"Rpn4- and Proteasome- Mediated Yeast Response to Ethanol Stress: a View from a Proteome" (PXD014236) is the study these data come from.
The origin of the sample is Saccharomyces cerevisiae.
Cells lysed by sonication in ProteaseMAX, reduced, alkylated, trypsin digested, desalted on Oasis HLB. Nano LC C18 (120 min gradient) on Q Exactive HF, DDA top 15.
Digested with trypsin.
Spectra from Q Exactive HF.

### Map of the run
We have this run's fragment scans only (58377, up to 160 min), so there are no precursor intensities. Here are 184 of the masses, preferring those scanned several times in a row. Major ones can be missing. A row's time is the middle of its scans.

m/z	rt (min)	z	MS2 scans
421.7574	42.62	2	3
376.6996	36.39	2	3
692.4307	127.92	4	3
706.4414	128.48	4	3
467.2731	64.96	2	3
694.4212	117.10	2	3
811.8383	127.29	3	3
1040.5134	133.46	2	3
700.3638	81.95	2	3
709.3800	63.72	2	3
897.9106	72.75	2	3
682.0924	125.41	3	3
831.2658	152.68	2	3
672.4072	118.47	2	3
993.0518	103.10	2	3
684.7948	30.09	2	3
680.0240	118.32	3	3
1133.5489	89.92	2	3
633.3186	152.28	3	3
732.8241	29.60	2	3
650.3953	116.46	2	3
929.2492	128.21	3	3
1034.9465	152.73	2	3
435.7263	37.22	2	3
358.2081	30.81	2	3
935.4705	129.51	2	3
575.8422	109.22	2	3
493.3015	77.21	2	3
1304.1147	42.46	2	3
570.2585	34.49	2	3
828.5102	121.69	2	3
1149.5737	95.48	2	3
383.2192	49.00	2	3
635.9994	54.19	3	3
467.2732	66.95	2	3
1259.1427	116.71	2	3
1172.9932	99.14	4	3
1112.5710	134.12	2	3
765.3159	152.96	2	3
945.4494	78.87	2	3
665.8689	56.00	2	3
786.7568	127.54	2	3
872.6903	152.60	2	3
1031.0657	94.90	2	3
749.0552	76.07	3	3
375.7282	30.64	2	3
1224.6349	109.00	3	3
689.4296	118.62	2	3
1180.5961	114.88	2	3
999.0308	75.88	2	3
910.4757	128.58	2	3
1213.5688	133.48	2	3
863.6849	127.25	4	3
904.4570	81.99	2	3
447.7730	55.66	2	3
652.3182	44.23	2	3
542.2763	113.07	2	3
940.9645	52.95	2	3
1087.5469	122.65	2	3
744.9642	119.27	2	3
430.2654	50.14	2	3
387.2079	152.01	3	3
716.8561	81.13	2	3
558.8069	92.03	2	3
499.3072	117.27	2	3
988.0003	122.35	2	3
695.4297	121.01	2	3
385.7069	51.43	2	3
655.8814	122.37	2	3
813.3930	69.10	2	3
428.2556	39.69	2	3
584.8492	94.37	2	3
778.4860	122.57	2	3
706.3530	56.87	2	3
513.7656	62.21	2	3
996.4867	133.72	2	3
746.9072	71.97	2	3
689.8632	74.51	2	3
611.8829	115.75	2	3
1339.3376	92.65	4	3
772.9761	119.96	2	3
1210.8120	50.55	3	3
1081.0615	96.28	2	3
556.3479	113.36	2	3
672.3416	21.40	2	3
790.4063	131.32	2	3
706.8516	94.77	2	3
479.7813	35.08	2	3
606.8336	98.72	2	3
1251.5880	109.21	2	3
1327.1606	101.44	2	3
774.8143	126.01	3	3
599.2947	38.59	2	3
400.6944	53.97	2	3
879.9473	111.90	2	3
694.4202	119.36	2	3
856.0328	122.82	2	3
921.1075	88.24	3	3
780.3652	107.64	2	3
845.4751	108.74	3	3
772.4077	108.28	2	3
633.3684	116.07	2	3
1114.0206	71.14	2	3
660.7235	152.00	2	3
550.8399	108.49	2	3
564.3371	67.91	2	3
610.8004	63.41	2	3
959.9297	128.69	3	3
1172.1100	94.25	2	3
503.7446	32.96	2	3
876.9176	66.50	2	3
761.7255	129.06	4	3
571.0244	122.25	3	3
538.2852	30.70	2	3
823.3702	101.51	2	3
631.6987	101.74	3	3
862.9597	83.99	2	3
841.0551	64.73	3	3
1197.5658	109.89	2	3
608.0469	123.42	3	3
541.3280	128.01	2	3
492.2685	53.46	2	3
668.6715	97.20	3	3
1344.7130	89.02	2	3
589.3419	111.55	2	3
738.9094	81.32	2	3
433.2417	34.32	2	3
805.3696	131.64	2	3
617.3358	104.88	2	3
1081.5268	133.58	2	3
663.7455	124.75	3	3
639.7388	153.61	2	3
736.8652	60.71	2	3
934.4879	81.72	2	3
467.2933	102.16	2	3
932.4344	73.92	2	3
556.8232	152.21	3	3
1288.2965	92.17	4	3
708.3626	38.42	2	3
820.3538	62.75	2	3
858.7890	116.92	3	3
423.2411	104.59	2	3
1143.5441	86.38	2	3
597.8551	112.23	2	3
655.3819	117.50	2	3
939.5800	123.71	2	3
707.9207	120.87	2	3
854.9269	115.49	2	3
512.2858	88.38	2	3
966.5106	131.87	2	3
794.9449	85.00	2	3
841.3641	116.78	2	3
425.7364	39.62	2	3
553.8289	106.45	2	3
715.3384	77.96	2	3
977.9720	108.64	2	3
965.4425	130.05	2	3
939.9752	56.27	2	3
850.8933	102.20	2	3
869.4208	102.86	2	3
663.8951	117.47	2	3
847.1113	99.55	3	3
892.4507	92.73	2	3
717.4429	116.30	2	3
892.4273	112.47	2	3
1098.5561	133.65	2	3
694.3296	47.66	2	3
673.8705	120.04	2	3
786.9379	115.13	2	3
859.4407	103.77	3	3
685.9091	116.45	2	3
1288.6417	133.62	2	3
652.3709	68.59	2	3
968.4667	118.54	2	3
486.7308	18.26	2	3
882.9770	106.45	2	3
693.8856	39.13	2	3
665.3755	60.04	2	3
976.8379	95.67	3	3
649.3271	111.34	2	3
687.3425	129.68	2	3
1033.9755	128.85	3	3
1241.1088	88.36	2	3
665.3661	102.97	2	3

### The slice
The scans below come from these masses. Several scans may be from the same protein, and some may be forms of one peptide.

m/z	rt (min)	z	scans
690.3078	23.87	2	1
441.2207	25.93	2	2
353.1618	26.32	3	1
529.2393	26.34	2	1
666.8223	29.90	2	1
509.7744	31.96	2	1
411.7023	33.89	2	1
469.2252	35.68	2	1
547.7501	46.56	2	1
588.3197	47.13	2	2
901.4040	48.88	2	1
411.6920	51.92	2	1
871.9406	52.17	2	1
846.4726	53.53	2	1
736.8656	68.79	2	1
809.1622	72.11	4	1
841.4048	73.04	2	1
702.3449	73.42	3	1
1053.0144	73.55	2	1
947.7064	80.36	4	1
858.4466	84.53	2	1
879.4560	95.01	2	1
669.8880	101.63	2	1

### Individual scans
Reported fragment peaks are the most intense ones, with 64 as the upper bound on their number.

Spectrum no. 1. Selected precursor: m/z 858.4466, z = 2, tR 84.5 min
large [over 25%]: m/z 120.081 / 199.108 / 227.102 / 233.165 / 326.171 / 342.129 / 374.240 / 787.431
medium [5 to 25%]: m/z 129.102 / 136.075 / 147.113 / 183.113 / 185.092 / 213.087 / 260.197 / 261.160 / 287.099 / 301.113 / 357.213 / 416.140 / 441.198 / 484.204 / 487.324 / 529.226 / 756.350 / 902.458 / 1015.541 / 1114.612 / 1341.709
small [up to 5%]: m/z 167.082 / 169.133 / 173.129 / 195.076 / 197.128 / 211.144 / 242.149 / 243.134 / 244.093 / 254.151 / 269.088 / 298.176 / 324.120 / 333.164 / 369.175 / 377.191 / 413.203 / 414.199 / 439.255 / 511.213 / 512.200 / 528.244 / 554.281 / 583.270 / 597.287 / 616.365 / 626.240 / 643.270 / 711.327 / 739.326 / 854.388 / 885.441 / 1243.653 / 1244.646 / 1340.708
Fragment annotation: 120.081 imm F, 129.102 y1-H2O, 147.113 y1, 185.092 internal DP-CO, 199.108 internal PE-CO, 213.087 internal DP, 227.102 internal PE, 233.165 a2, 243.134 internal EI, 244.093 internal NE, 260.197 y2, 261.160 b2, 287.099 internal DGN, 301.113 internal GNE, 324.120 internal DPE-H2O, 326.171 internal LDP, 342.129 internal DPE, 357.213 y3-NH3, 374.240 y3, 414.199 internal GNEI, 416.140 internal DGNE, 439.255 internal PEVI, 441.198 internal DPEV, 487.324 y4, 554.281 internal PEVID, 616.365 y5, 787.431 y7, 902.458 y8, 1015.541 y9, 1114.612 y10, 1243.653 y11, 1244.646 y11 M+1, 1340.708 y12
ID: FLDPEVIDGNEINLK
Match confidence: almost certain, 99%
Other possibilities: none found
Source protein: Flap endonuclease 1 (RAD27, P26793)

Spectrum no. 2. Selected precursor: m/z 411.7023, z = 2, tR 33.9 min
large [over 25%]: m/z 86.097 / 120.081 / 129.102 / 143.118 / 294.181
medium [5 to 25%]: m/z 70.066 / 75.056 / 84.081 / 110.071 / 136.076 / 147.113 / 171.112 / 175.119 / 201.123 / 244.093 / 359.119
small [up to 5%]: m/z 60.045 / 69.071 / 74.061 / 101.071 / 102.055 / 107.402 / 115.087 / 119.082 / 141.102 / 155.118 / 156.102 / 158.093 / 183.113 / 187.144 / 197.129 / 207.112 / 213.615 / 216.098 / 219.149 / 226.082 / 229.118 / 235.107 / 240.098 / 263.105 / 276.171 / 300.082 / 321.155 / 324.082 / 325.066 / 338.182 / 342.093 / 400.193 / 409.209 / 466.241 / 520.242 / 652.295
Fragment annotation: 84.081 imm K-NH3, 86.097 imm L/I, 102.055 imm E, 120.081 imm F, 129.102 y1-H2O, 143.118 a2, 147.113 y1, 171.112 b2, 216.098 internal NE-CO, 226.082 internal NE-H2O, 235.107 internal DF-CO, 244.093 internal NE, 263.105 internal DF, 276.171 y2-H2O, 294.181 y2, 359.119 internal NED, 409.209 y3, 520.242 y4-H2O, 652.295 y5
ID: GINEDFK
Match confidence: highly likely, 90%
Other possibilities: none found
Source protein: Protein arginine N-methyltransferase SFM1 (SFM1, Q12314)

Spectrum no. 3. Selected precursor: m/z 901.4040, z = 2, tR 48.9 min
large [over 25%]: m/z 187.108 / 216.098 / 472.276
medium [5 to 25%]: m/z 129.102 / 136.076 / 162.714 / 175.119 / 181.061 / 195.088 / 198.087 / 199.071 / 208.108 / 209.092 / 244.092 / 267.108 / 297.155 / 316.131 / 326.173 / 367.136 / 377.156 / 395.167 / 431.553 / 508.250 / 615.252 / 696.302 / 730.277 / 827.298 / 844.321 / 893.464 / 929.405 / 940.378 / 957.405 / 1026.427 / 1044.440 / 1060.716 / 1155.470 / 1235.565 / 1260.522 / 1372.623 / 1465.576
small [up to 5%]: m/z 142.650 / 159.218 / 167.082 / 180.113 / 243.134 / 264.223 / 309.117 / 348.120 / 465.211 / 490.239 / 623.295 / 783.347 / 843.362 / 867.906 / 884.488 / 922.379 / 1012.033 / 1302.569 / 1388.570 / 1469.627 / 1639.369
Fragment annotation: 187.108 y2, 216.098 a2, 244.092 b2, 297.155 y3-H2O, 367.136 internal HDN, 615.252 b5, 730.277 b6, 827.298 b7-NH3, 844.321 b7, 929.405 a8, 940.378 b8-NH3, 957.405 b8, 1026.427 b9-H2O, 1044.440 b9, 1155.470 b10-H2O, 1260.522 b11, 1388.570 b12, 1469.627 b13-H2O
ID: NESFHDNLSESQVQPA
Match confidence: almost certain, 99%
Other possibilities: none found
Source protein: Low-affinity glucose transporter HXT1 (HXT1, P32465)

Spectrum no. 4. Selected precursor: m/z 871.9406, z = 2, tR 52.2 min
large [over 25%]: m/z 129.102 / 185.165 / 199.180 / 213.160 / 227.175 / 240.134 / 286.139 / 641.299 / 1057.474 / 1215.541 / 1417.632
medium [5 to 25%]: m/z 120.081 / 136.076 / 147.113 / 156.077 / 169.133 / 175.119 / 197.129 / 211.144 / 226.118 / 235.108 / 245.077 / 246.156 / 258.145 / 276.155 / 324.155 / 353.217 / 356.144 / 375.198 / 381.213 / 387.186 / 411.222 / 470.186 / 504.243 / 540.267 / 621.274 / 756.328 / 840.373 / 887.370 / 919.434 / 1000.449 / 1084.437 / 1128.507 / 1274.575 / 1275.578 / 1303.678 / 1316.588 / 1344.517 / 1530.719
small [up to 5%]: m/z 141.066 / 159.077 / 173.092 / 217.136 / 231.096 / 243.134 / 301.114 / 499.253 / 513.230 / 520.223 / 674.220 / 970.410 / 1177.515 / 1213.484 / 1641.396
Fragment annotation: 141.066 internal SA-H2O, 159.077 internal SA, 175.119 y1, 185.165 a2, 199.180 internal IL-CO, 213.160 b2, 227.175 internal IL, 246.156 y2, 375.198 y3, 504.243 y4, 641.299 y5, 756.328 y6, 887.370 y7, 1000.449 y8, 1057.474 y9, 1128.507 y10, 1215.541 y11, 1316.588 y12, 1417.632 y13, 1530.719 y14
ID: VILTTSAGIMDHEEAR
Match confidence: almost certain, 99%
Other possibilities: none found
Source protein: Small ribosomal subunit protein uS8A (RPS22A, P0C0W1) (or a close relative)

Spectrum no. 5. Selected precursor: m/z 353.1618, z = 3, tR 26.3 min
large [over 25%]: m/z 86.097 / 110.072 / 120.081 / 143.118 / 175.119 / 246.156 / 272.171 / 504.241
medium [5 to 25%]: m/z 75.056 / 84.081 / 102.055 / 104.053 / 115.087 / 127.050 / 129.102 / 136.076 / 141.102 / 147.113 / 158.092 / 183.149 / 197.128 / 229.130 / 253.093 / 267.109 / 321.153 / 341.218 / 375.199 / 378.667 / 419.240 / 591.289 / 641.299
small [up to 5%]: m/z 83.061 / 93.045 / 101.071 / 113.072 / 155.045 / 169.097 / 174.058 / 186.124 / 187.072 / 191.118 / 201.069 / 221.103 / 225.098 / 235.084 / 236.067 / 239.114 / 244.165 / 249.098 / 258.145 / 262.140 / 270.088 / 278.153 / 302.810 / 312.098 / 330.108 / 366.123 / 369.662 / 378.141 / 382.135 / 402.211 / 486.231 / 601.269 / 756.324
Compared with scan 4, this peptide measures about 685.40 Da lighter. The peaks in common include scan 4's y1, y2, y3, y4, y5 and y6.
Fragment annotation: 86.097 imm L/I, 102.055 imm E, 104.053 imm M, 110.072 imm H, 143.118 a2, 158.092 y1-NH3, 175.119 y1, 225.098 internal DH-CO, 229.130 y2-NH3, 239.114 internal HE-CO, 246.156 y2, 249.098 internal HE-H2O, 253.093 internal DH, 267.109 internal HE, 321.153 y5²⁺, 369.662 y6-H2O²⁺, 375.199 y3, 378.667 y6²⁺, 382.135 internal DHE, 486.231 y4-H2O, 504.241 y4, 641.299 y5, 756.324 y6
ID: GIMDHEEAR
Match confidence: almost certain, 99%
Other possibilities: none found
Source protein: Small ribosomal subunit protein uS8A (RPS22A, P0C0W1) (or a close relative)

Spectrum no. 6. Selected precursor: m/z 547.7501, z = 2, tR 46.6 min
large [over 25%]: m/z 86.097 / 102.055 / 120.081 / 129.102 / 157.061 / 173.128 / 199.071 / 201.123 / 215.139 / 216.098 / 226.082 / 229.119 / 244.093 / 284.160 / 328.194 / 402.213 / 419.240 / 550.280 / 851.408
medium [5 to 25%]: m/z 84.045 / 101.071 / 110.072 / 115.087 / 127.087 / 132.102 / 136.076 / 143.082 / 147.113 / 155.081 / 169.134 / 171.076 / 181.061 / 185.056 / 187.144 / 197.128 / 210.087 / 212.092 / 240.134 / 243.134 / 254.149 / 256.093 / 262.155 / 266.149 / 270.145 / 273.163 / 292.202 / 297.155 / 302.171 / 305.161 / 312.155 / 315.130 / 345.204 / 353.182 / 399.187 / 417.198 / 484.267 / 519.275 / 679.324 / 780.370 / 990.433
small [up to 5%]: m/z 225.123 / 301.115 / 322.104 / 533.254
Fragment annotation: 84.045 imm E-H2O, 102.055 imm E, 120.081 imm F, 216.098 a2, 226.082 b2-H2O, 244.093 b2, 305.161 y2-NH3, 315.130 b3, 402.213 y3-NH3, 417.198 y7-H2O²⁺, 419.240 y3, 533.254 y4-NH3, 550.280 y4, 679.324 y5, 780.370 y6, 851.408 y7
ID: NEATEMPFR
Match confidence: almost certain, 99%
Other possibilities: none found
Source protein: Protein arginine N-methyltransferase SFM1 (SFM1, Q12314)

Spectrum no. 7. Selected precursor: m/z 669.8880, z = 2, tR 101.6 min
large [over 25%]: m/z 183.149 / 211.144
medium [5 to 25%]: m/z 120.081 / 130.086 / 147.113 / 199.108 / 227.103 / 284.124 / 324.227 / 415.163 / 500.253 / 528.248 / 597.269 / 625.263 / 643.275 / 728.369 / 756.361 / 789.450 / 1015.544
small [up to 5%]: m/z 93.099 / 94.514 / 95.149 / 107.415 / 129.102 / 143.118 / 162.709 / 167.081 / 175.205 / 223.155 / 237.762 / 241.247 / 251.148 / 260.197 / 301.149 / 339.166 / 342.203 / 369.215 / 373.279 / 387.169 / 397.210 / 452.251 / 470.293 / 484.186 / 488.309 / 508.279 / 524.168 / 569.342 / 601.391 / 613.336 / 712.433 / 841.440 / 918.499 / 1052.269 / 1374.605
Fragment annotation: 129.102 y1-H2O, 130.086 y1-NH3, 147.113 y1, 183.149 a2, 199.108 internal PE-CO, 211.144 b2, 227.103 internal PE, 260.197 y2, 284.124 internal PEG, 324.227 b3, 342.203 internal LDL, 373.279 y3, 397.210 internal LPEG, 415.163 internal PEGM, 470.293 y4-H2O, 488.309 y4, 508.279 y9²⁺, 528.248 internal PEGML, 601.391 y5, 643.275 internal PEGMLD, 789.450 y7, 918.499 y8, 1015.544 y9
ID: PILPEGMLDLIK
Match confidence: almost certain, 99%
Other possibilities: none found
Source protein: Protein arginine N-methyltransferase SFM1 (SFM1, Q12314)

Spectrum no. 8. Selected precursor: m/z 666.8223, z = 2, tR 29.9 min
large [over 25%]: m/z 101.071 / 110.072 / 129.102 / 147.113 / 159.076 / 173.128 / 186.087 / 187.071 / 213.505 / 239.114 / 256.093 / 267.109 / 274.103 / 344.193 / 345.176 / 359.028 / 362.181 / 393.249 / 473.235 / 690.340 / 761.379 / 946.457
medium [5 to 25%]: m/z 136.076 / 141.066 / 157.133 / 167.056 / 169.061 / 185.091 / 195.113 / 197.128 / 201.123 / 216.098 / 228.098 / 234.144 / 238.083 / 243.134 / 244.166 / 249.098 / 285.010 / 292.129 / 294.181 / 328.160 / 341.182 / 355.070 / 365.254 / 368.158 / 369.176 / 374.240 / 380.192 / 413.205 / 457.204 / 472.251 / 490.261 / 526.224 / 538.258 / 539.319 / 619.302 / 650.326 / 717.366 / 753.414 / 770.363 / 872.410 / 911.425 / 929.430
Fragment annotation: 101.071 imm Q, 129.102 y1-H2O, 147.113 y1, 159.076 a2, 169.061 b2-H2O, 173.128 internal SI-CO, 186.087 internal GQ, 187.071 b2, 201.123 internal SI, 216.098 internal QS, 234.144 y2, 256.093 b3-H2O, 274.103 b3, 328.160 internal GQAA, 344.193 y3-H2O, 345.176 y3-NH3, 369.176 b4-H2O, 457.204 internal AEQQ, 472.251 y4-H2O, 473.235 y4-NH3, 490.261 y4, 619.302 y5, 690.340 y6, 761.379 y7, 872.410 y8-NH3, 929.430 y9-NH3, 946.457 y9
ID: DASIGQAAEQQSK
Match confidence: almost certain, 99%
Other possibilities: none found
Source protein: Signal recognition particle subunit SRP54 (SRP54, P20424)

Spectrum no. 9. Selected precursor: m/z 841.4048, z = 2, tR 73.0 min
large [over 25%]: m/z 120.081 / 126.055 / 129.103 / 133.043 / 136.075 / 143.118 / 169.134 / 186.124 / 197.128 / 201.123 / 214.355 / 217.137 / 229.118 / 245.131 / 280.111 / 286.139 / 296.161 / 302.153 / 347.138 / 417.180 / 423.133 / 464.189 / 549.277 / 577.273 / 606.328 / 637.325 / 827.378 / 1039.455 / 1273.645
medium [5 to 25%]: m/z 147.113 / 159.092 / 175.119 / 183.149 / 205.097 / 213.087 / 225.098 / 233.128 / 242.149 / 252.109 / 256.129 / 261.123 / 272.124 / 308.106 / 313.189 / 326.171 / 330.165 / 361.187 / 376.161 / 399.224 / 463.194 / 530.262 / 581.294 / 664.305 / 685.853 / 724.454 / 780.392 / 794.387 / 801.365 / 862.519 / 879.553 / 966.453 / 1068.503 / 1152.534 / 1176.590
Fragment annotation: 136.075 imm Y, 217.137 a2, 245.131 b2, 252.109 internal GGH, 286.139 internal GLD, 302.153 b3, 326.171 internal DLP, 376.161 y3, 399.224 internal GLDL, 417.180 internal MGLD, 463.194 y4, 464.189 internal PDGGH, 530.262 b5, 577.273 internal PDGGHL, 827.378 y8, 1039.455 y10, 1152.534 y11
ID: LMGLDLPDGGHLSHGY
Match confidence: more likely than not, 80%
Other possibilities: none found
Source protein: Serine hydroxymethyltransferase, mitochondrial (SHM1, P37292), if the peptide is right

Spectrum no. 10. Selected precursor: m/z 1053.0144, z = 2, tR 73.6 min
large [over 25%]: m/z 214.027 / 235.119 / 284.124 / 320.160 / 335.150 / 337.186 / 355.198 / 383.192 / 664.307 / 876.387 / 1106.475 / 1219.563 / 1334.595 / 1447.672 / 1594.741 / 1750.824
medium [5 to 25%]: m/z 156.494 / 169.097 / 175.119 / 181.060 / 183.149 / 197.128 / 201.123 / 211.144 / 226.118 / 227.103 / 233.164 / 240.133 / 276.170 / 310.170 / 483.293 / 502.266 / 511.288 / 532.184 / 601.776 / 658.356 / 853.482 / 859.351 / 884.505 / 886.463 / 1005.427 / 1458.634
Fragment annotation: 175.119 y1, 201.123 internal SI, 227.103 internal PE, 284.124 internal PEG, 335.150 y2, 337.186 b3-H2O, 355.198 b3, 383.192 internal PEGV, 483.293 a5, 511.288 b5, 601.776 y10-NH3²⁺, 658.356 b6, 664.307 y5, 859.351 y7-NH3, 876.387 y7, 886.463 b8, 1005.427 y8, 1106.475 y9, 1219.563 y10, 1334.595 y11, 1447.672 y12, 1594.741 y13, 1750.824 y15
ID: KPEGVFLDITEPDSIEC[Carbamidomethyl]R
Match confidence: almost certain, 99%
Other possibilities: none found
Source protein: NAD-dependent malic enzyme, mitochondrial (MAE1, P36013)

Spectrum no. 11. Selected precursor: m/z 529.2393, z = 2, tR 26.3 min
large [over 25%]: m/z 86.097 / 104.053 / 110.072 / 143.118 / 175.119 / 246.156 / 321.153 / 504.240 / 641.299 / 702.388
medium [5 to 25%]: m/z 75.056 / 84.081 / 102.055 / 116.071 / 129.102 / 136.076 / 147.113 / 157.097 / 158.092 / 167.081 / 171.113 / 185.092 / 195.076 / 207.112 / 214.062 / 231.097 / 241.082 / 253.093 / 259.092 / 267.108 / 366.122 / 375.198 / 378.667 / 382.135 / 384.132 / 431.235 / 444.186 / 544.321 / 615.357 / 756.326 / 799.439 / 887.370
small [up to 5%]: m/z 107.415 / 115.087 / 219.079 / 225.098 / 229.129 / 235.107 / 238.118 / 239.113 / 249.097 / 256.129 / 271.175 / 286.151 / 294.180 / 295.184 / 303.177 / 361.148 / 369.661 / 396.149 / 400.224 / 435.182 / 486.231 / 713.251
Same neutral mass as scan 5, in a different charge state and at about the same time. Recurring here: scan 5's y1, y2, y3, y4, y5, y5²⁺, y6 and y6²⁺.
Fragment annotation: 86.097 imm L/I, 102.055 imm E, 104.053 imm M, 110.072 imm H, 143.118 a2, 158.092 y1-NH3, 171.113 b2, 175.119 y1, 225.098 internal DH-CO, 229.129 y2-NH3, 231.097 internal EE-CO, 239.113 internal HE-CO, 241.082 internal EE-H2O, 246.156 y2, 249.097 internal HE-H2O, 253.093 internal DH, 259.092 internal EE, 267.108 internal HE, 321.153 y5²⁺, 369.661 y6-H2O²⁺, 375.198 y3, 378.667 y6²⁺, 382.135 internal DHE, 384.132 internal MDH, 396.149 internal HEE, 435.182 y7-H2O²⁺, 444.186 y7²⁺, 486.231 y4-H2O, 504.240 y4, 641.299 y5, 756.326 y6, 887.370 y7
ID: GIMDHEEAR
Match confidence: almost certain, 99%
Other possibilities: none found
Source protein: Small ribosomal subunit protein uS8A (RPS22A, P0C0W1) (or a close relative)

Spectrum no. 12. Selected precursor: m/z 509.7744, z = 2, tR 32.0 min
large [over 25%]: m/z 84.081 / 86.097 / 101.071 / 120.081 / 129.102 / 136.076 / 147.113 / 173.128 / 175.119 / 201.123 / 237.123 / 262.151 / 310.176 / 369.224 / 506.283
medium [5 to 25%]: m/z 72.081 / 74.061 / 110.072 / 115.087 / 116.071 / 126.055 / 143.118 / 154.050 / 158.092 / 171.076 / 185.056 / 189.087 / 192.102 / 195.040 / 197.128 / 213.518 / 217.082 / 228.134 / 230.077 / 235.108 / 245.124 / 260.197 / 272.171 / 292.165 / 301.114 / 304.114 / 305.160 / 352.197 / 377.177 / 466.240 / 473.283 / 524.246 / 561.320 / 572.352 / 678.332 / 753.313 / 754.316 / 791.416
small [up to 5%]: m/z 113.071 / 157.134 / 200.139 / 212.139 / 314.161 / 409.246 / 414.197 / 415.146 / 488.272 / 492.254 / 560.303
Fragment annotation: 86.097 imm L/I, 110.072 imm H, 158.092 y1-NH3, 175.119 y1, 200.139 a3, 228.134 b3, 272.171 y2, 352.197 y3-NH3, 369.224 y3, 488.272 y4-H2O, 506.283 y4, 678.332 y6, 791.416 y7
ID: GGILGDHPPR
Match confidence: almost certain, 99%
Other possibilities: none found
Source protein: Protein arginine N-methyltransferase SFM1 (SFM1, Q12314)

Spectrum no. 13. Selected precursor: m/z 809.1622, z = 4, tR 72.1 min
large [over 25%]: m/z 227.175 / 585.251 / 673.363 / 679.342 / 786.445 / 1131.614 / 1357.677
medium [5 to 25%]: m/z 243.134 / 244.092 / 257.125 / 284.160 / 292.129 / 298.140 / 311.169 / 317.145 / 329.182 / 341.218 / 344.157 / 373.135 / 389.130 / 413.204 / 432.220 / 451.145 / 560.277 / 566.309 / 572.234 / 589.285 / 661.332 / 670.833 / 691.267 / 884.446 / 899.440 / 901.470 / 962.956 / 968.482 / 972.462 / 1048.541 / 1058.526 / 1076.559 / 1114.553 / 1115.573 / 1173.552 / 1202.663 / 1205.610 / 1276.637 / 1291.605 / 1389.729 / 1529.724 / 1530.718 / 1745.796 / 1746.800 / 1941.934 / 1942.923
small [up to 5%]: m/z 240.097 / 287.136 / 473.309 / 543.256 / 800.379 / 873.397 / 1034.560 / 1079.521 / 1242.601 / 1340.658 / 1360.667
Fragment annotation: 257.125 internal GAQ, 284.160 internal PVS, 287.136 y2-NH3, 311.169 internal QSL-H2O, 317.145 internal TSGA, 329.182 internal QSL, 344.157 internal SGAQ, 389.130 internal SEGD, 413.204 internal PVSE, 432.220 y3, 543.256 y4-NH3, 560.277 y4, 585.251 internal PVSEGD, 673.363 y5, 786.445 y6, 884.446 y7-NH3, 901.470 y7, 1048.541 y8, 1291.605 y10-NH3
ID: GLLTSGAQSLVSKPVSEGDPEMFDILQQER at M+2
Match confidence: about even, 60%
Other possibilities: none found
Source protein: Serine hydroxymethyltransferase, mitochondrial (SHM1, P37292), if the peptide is right

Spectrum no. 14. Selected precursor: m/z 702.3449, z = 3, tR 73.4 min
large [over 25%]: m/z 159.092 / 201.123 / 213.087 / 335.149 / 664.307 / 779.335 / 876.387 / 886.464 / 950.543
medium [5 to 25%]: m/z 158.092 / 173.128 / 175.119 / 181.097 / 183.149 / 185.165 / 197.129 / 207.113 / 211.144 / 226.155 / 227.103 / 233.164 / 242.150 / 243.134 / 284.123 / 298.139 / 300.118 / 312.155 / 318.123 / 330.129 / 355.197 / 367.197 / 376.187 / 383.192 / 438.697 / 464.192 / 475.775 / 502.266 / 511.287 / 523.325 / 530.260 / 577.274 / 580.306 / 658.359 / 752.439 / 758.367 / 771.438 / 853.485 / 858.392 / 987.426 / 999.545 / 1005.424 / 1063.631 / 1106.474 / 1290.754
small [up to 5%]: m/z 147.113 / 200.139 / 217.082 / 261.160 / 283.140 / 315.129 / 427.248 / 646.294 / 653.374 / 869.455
The same neutral mass as scan 10, at another charge and at about the same time. Recurring here: scan 10's b6, b8, y1, y2, y5, y7, y8 and y9.
Fragment annotation: 158.092 y1-NH3, 173.128 internal SI-CO, 175.119 y1, 201.123 internal SI, 213.087 internal PD, 226.155 b2, 227.103 internal PE, 233.164 internal FL-CO, 243.134 internal IE, 261.160 internal FL, 284.123 internal PEG, 300.118 internal PDS, 318.123 y2-NH3, 335.149 y2, 355.197 b3, 376.187 internal FLD, 383.192 internal PEGV, 438.697 y7²⁺, 464.192 y3, 511.287 b5, 530.260 internal PEGVF, 577.274 y4, 646.294 y5-H2O, 658.359 b6, 664.307 y5, 771.438 b7, 779.335 y6, 876.387 y7, 886.464 b8, 987.426 y8-H2O, 999.545 b9, 1005.424 y8, 1106.474 y9
ID: KPEGVFLDITEPDSIEC[Carbamidomethyl]R
Match confidence: almost certain, 99%
Other possibilities: none found
Source protein: NAD-dependent malic enzyme, mitochondrial (MAE1, P36013)

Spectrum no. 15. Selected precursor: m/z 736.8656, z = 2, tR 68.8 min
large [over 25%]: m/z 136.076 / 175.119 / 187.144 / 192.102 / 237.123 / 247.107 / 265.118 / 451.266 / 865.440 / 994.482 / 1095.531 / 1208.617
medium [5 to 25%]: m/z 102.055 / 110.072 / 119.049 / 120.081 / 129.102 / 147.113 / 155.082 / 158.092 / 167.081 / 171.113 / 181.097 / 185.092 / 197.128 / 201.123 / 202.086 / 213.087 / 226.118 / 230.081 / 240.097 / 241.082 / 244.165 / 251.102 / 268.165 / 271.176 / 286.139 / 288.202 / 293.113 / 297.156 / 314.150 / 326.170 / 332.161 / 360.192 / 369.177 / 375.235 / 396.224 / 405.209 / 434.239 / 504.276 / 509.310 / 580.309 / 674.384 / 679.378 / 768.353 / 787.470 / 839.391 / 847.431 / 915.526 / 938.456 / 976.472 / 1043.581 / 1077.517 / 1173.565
Fragment annotation: 102.055 imm E, 136.076 imm Y, 158.092 y1-NH3, 175.119 y1, 237.123 a2, 247.107 b2-H2O, 265.118 b2, 271.176 y2-NH3, 286.139 internal EGV, 288.202 y2, 293.113 internal EY, 360.192 b3-H2O, 434.239 y3-NH3, 451.266 y3, 580.309 y4, 679.378 y5, 847.431 y7-H2O, 865.440 y7, 976.472 y8-H2O, 994.482 y8, 1077.517 y9-H2O, 1095.531 y9, 1208.617 y10
ID: YTLTEEGVEYLR
Match confidence: almost certain, 99%
Other possibilities: none found
Source protein: Small ribosomal subunit protein eS10A (RPS10A, Q08745) (or a close relative)

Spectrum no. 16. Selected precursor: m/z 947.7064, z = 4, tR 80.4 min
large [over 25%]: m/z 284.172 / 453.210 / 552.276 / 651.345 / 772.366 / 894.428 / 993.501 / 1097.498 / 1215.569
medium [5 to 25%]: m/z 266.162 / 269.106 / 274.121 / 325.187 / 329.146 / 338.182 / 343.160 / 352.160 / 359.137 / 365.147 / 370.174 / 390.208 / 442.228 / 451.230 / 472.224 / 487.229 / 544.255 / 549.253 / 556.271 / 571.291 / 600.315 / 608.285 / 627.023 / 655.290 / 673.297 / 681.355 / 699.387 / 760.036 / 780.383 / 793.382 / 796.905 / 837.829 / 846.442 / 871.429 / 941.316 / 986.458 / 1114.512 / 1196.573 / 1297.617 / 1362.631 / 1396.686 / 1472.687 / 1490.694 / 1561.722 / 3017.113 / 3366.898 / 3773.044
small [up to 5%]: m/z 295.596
Fragment annotation: 266.162 y2-H2O, 269.106 internal MH, 274.121 internal C[Carbamidomethyl]L, 284.172 y2, 338.182 b3, 343.160 internal VEN, 352.160 internal HDV, 359.137 internal PTC[Carbamidomethyl], 442.228 internal VVEN, 451.230 internal HDVV, 453.210 b4, 472.224 internal PTC[Carbamidomethyl]L, 487.229 internal KPTC[Carbamidomethyl], 544.255 y4, 549.253 y9-NH3²⁺, 552.276 b5, 571.291 internal PTC[Carbamidomethyl]LV, 608.285 y10²⁺, 651.345 b6, 655.290 y5-H2O, 673.297 y5, 772.366 y6, 780.383 b7, 796.905 b14²⁺, 846.442 b15²⁺, 871.429 y7, 894.428 b8, 986.458 y8, 993.501 b9, 1097.498 y20²⁺, 1114.512 y9, 1215.569 y10, 1362.631 y11, 1472.687 y13-H2O, 1490.694 y13, 1561.722 y14
ID: SLHDVVENVKPTC[Carbamidomethyl]LVGC[Carbamidomethyl]STQAGAFTQDVVEEMHK at M+2
Match confidence: almost certain, 99%
Other possibilities: none found
Source protein: NAD-dependent malic enzyme, mitochondrial (MAE1, P36013)

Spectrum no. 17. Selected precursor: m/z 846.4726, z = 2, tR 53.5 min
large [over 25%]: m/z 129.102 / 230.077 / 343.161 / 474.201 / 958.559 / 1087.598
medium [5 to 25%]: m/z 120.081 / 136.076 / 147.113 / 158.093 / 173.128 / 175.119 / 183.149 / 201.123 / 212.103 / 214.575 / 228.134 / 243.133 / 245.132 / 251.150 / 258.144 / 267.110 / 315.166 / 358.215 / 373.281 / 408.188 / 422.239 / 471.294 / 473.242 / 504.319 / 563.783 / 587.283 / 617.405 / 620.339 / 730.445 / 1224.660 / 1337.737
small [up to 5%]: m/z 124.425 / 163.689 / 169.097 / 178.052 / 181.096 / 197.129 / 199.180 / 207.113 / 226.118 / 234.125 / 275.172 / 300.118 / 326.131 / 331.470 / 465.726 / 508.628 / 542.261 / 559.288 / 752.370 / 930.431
Fragment annotation: 158.093 y1-NH3, 175.119 y1, 258.144 b2, 473.242 b8-NH3²⁺, 730.445 y6, 958.559 y8, 1087.598 y9, 1224.660 y10, 1337.737 y11
ID: KEPIHEIDTELVLR
Match confidence: almost certain, 99%
Other possibilities: none found
Source protein: Flap endonuclease 1 (RAD27, P26793)

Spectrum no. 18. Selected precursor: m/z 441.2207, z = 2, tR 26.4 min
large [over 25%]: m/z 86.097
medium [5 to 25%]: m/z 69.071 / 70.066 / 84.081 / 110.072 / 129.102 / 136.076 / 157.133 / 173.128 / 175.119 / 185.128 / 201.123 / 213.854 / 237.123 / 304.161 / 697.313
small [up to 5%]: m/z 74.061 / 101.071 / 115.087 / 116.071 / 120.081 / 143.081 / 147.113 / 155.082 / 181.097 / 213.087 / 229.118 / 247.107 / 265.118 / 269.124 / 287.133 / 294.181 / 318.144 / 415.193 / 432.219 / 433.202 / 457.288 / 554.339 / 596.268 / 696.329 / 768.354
Fragment annotation: 74.061 imm T, 84.081 imm K-NH3, 86.097 imm L/I, 129.102 y1-H2O, 136.076 imm Y, 147.113 y1, 157.133 a2, 185.128 b2, 237.123 internal TY-CO, 247.107 internal TY-H2O, 265.118 internal TY, 415.193 y4-H2O, 432.219 precursor-H2O²⁺, 433.202 y4, 596.268 y5, 697.313 y6, 768.354 y7
ID: LATYGGD[Carbamidomethyl]K
Match confidence: more likely than not, 70%
Other possibilities: none found
Source protein: NAD-dependent malic enzyme, mitochondrial (MAE1, P36013), if the peptide is right

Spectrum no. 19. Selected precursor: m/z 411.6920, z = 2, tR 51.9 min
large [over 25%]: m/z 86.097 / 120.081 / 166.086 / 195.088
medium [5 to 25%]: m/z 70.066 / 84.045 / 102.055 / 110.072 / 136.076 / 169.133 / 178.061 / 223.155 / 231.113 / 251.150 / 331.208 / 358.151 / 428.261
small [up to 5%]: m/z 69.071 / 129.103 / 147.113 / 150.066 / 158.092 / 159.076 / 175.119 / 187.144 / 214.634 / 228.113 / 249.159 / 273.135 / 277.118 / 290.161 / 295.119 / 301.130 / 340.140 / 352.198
Fragment annotation: 84.045 imm E-H2O, 86.097 imm L/I, 102.055 imm E, 110.072 imm H, 120.081 imm F, 136.076 imm Y, 166.086 y1, 195.088 b2, 277.118 y2-H2O, 340.140 b3-H2O, 358.151 b3
ID: HGYIGEF
Match confidence: about even, 60%
Other possibilities: none found
Source protein: Small ribosomal subunit protein uS8A (RPS22A, P0C0W1) (or a close relative), if the peptide is right

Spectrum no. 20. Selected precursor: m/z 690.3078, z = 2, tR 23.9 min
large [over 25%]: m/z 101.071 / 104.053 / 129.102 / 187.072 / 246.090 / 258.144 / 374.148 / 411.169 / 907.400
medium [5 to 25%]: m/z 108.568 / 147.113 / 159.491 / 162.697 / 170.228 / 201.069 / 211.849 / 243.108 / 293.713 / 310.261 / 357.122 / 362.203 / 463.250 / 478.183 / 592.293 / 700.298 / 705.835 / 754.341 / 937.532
Fragment annotation: 101.071 imm Q, 104.053 imm M, 129.102 y1-H2O, 147.113 y1, 187.072 internal GE, 243.108 internal NQ, 246.090 b2, 258.144 y2-NH3, 357.122 b3-NH3, 362.203 y3, 374.148 b3, 463.250 y4, 592.293 y5, 907.400 y8
ID: MNQVGEEETSQK
Match confidence: almost certain, 99%
Other possibilities: none found
Source protein: Signal recognition particle subunit SRP54 (SRP54, P20424)

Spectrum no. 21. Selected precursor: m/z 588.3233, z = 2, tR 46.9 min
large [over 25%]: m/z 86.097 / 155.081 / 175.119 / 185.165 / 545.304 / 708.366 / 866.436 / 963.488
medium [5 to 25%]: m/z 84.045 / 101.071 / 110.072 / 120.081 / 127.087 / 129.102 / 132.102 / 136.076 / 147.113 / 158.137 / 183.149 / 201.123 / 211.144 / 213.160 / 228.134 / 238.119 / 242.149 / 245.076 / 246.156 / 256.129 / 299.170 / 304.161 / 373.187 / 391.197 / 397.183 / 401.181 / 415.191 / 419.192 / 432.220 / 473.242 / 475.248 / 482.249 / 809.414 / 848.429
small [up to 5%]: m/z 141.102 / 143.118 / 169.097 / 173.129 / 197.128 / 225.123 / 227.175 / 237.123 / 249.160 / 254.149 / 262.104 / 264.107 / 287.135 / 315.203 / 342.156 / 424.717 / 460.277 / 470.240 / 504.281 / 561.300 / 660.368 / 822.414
Fragment annotation: 84.045 imm E-H2O, 86.097 imm L/I, 101.071 imm Q, 127.087 internal PG-CO, 136.076 imm Y, 155.081 internal PG, 175.119 y1, 185.165 a2, 197.128 internal VP, 213.160 b2, 238.119 internal PGT-H2O, 242.149 internal IQ, 254.149 internal VPG, 256.129 internal PGT, 287.135 y2-NH3, 304.161 y2, 415.191 y3-NH3, 419.192 internal PGTY, 424.717 y7-H2O²⁺, 432.220 y3, 473.242 y8-H2O²⁺, 482.249 y8²⁺, 545.304 y4, 708.366 y5, 809.414 y6, 848.429 y7-H2O, 866.436 y7, 963.488 y8
ID: IVPGTYIQER
Match confidence: almost certain, 99%
Other possibilities: none found
Source protein: Small ribosomal subunit protein eS10A (RPS10A, Q08745) (or a close relative)

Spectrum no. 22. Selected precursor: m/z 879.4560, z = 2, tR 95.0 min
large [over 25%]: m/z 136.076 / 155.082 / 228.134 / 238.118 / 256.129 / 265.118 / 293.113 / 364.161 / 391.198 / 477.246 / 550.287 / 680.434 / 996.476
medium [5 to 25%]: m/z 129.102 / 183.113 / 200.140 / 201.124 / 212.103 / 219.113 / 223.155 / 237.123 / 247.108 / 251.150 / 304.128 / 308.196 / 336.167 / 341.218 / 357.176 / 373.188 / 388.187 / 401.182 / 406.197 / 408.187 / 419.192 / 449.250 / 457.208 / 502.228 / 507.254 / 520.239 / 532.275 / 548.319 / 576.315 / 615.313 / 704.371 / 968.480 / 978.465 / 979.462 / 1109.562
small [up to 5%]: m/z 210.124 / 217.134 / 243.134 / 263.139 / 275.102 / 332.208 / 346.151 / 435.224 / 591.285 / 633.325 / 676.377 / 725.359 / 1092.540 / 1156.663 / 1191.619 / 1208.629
Fragment annotation: 136.076 imm Y, 238.118 internal PGT-H2O, 256.129 internal PGT, 265.118 a2, 275.102 b2-H2O, 293.113 b2, 341.218 internal LNL, 346.151 internal PEH-H2O, 364.161 internal PEH, 388.187 b3-H2O, 391.198 internal YLN, 406.197 b3, 419.192 internal PGTY, 435.224 y4-H2O, 477.246 internal LPEH, 502.228 b4-H2O, 520.239 b4, 532.275 y5-H2O, 550.287 y5, 576.315 internal PEHIV, 615.313 b5-H2O, 633.325 b5, 968.480 a8, 978.465 b8-H2O, 996.476 b8, 1092.540 b9-NH3, 1109.562 b9, 1208.629 b10
ID: EYLNLPEHIVPGTYI
Match confidence: almost certain, 99%
Other possibilities: none found
Source protein: Small ribosomal subunit protein eS10A (RPS10A, Q08745) (or a close relative)

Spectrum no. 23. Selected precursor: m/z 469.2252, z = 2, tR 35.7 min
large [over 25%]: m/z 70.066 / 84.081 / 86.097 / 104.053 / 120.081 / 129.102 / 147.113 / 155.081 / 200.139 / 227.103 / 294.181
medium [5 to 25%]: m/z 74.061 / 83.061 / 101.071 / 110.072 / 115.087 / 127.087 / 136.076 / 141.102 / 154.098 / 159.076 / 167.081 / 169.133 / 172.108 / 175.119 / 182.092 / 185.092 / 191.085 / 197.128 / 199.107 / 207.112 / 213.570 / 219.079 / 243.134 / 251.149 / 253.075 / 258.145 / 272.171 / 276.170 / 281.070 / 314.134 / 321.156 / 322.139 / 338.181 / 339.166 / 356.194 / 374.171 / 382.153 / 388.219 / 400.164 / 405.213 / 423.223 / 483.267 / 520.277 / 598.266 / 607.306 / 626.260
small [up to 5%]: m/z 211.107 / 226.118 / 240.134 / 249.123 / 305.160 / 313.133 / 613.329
Fragment annotation: 70.066 imm P, 84.081 imm K-NH3, 101.071 a1, 104.053 imm M, 120.081 imm F, 129.102 y1-H2O, 147.113 y1, 172.108 a2, 182.092 b2-H2O, 276.170 y2-H2O, 294.181 y2, 313.133 b3-H2O, 314.134 internal SPE, 374.171 internal PEF, 400.164 b4-H2O, 405.213 y3-H2O, 423.223 y3, 520.277 y4, 607.306 y5, 626.260 b6-H2O
ID: QAMSPEFK
Match confidence: highly likely, 90%
Other possibilities: none found
Source protein: Serine hydroxymethyltransferase, mitochondrial (SHM1, P37292)

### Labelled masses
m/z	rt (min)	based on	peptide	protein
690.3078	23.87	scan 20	MNQVGEEETSQK	SRP54
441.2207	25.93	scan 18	LATYGGD[Carbamidomethyl]K (uncertain)	MAE1, if the peptide is right
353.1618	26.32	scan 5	GIMDHEEAR	RPS22A (or a close relative)
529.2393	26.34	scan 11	GIMDHEEAR	RPS22A (or a close relative)
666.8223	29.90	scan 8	DASIGQAAEQQSK	SRP54
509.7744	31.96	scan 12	GGILGDHPPR	SFM1
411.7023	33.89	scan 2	GINEDFK	SFM1
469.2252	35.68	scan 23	QAMSPEFK	SHM1
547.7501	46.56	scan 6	NEATEMPFR	SFM1
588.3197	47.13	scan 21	IVPGTYIQER	RPS10A (or a close relative)
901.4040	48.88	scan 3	NESFHDNLSESQVQPA	HXT1
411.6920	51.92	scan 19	HGYIGEF (uncertain)	RPS22A (or a close relative), if the peptide is right
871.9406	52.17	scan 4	VILTTSAGIMDHEEAR	RPS22A (or a close relative)
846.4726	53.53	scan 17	KEPIHEIDTELVLR	RAD27
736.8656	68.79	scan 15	YTLTEEGVEYLR	RPS10A (or a close relative)
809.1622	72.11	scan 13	GLLTSGAQSLVSKPVSEGDPEMFDILQQER at M+2 (uncertain)	SHM1, if the peptide is right
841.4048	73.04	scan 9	LMGLDLPDGGHLSHGY (uncertain)	SHM1, if the peptide is right
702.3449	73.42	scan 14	KPEGVFLDITEPDSIEC[Carbamidomethyl]R	MAE1
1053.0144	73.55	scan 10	KPEGVFLDITEPDSIEC[Carbamidomethyl]R	MAE1
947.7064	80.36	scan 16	SLHDVVENVKPTC[Carbamidomethyl]LVGC[Carbamidomethyl]STQAGAFTQDVVEEMHK at M+2	MAE1
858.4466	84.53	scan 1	FLDPEVIDGNEINLK	RAD27
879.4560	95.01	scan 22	EYLNLPEHIVPGTYI	RPS10A (or a close relative)
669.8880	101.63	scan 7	PILPEGMLDLIK	SFM1

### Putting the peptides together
- Scans 1 and 17: 2 peptides of Flap endonuclease 1 (RAD27, P26793). These scans cover residues 199-212 and 286-300 of its 382 residues.
- Scans 2, 6, 7 and 12: 4 peptides of Protein arginine N-methyltransferase SFM1 (SFM1, Q12314). These scans cover residues 64-70, 105-114, 173-181 and 190-201 of its 213 residues.
- Scans 4, 5 and 11: 2 peptides of Small ribosomal subunit protein uS8A (RPS22A, P0C0W1). These scans cover residues 102-117 of its 130 residues. Each could also come from a close relative. Scan 19 may belong here too.
- Scans 8 and 20: 2 peptides of Signal recognition particle subunit SRP54 (SRP54, P20424). These scans cover residues 230-242 and 368-379 of its 541 residues.
- Scans 10, 14 and 16: 2 peptides of NAD-dependent malic enzyme, mitochondrial (MAE1, P36013). These scans cover residues 204-221 and 454-487 of its 669 residues. Scan 18 may belong here too.
- Scans 15, 21 and 22: 3 peptides of Small ribosomal subunit protein eS10A (RPS10A, Q08745). These scans cover residues 66-95 of its 105 residues. Each could also come from a close relative.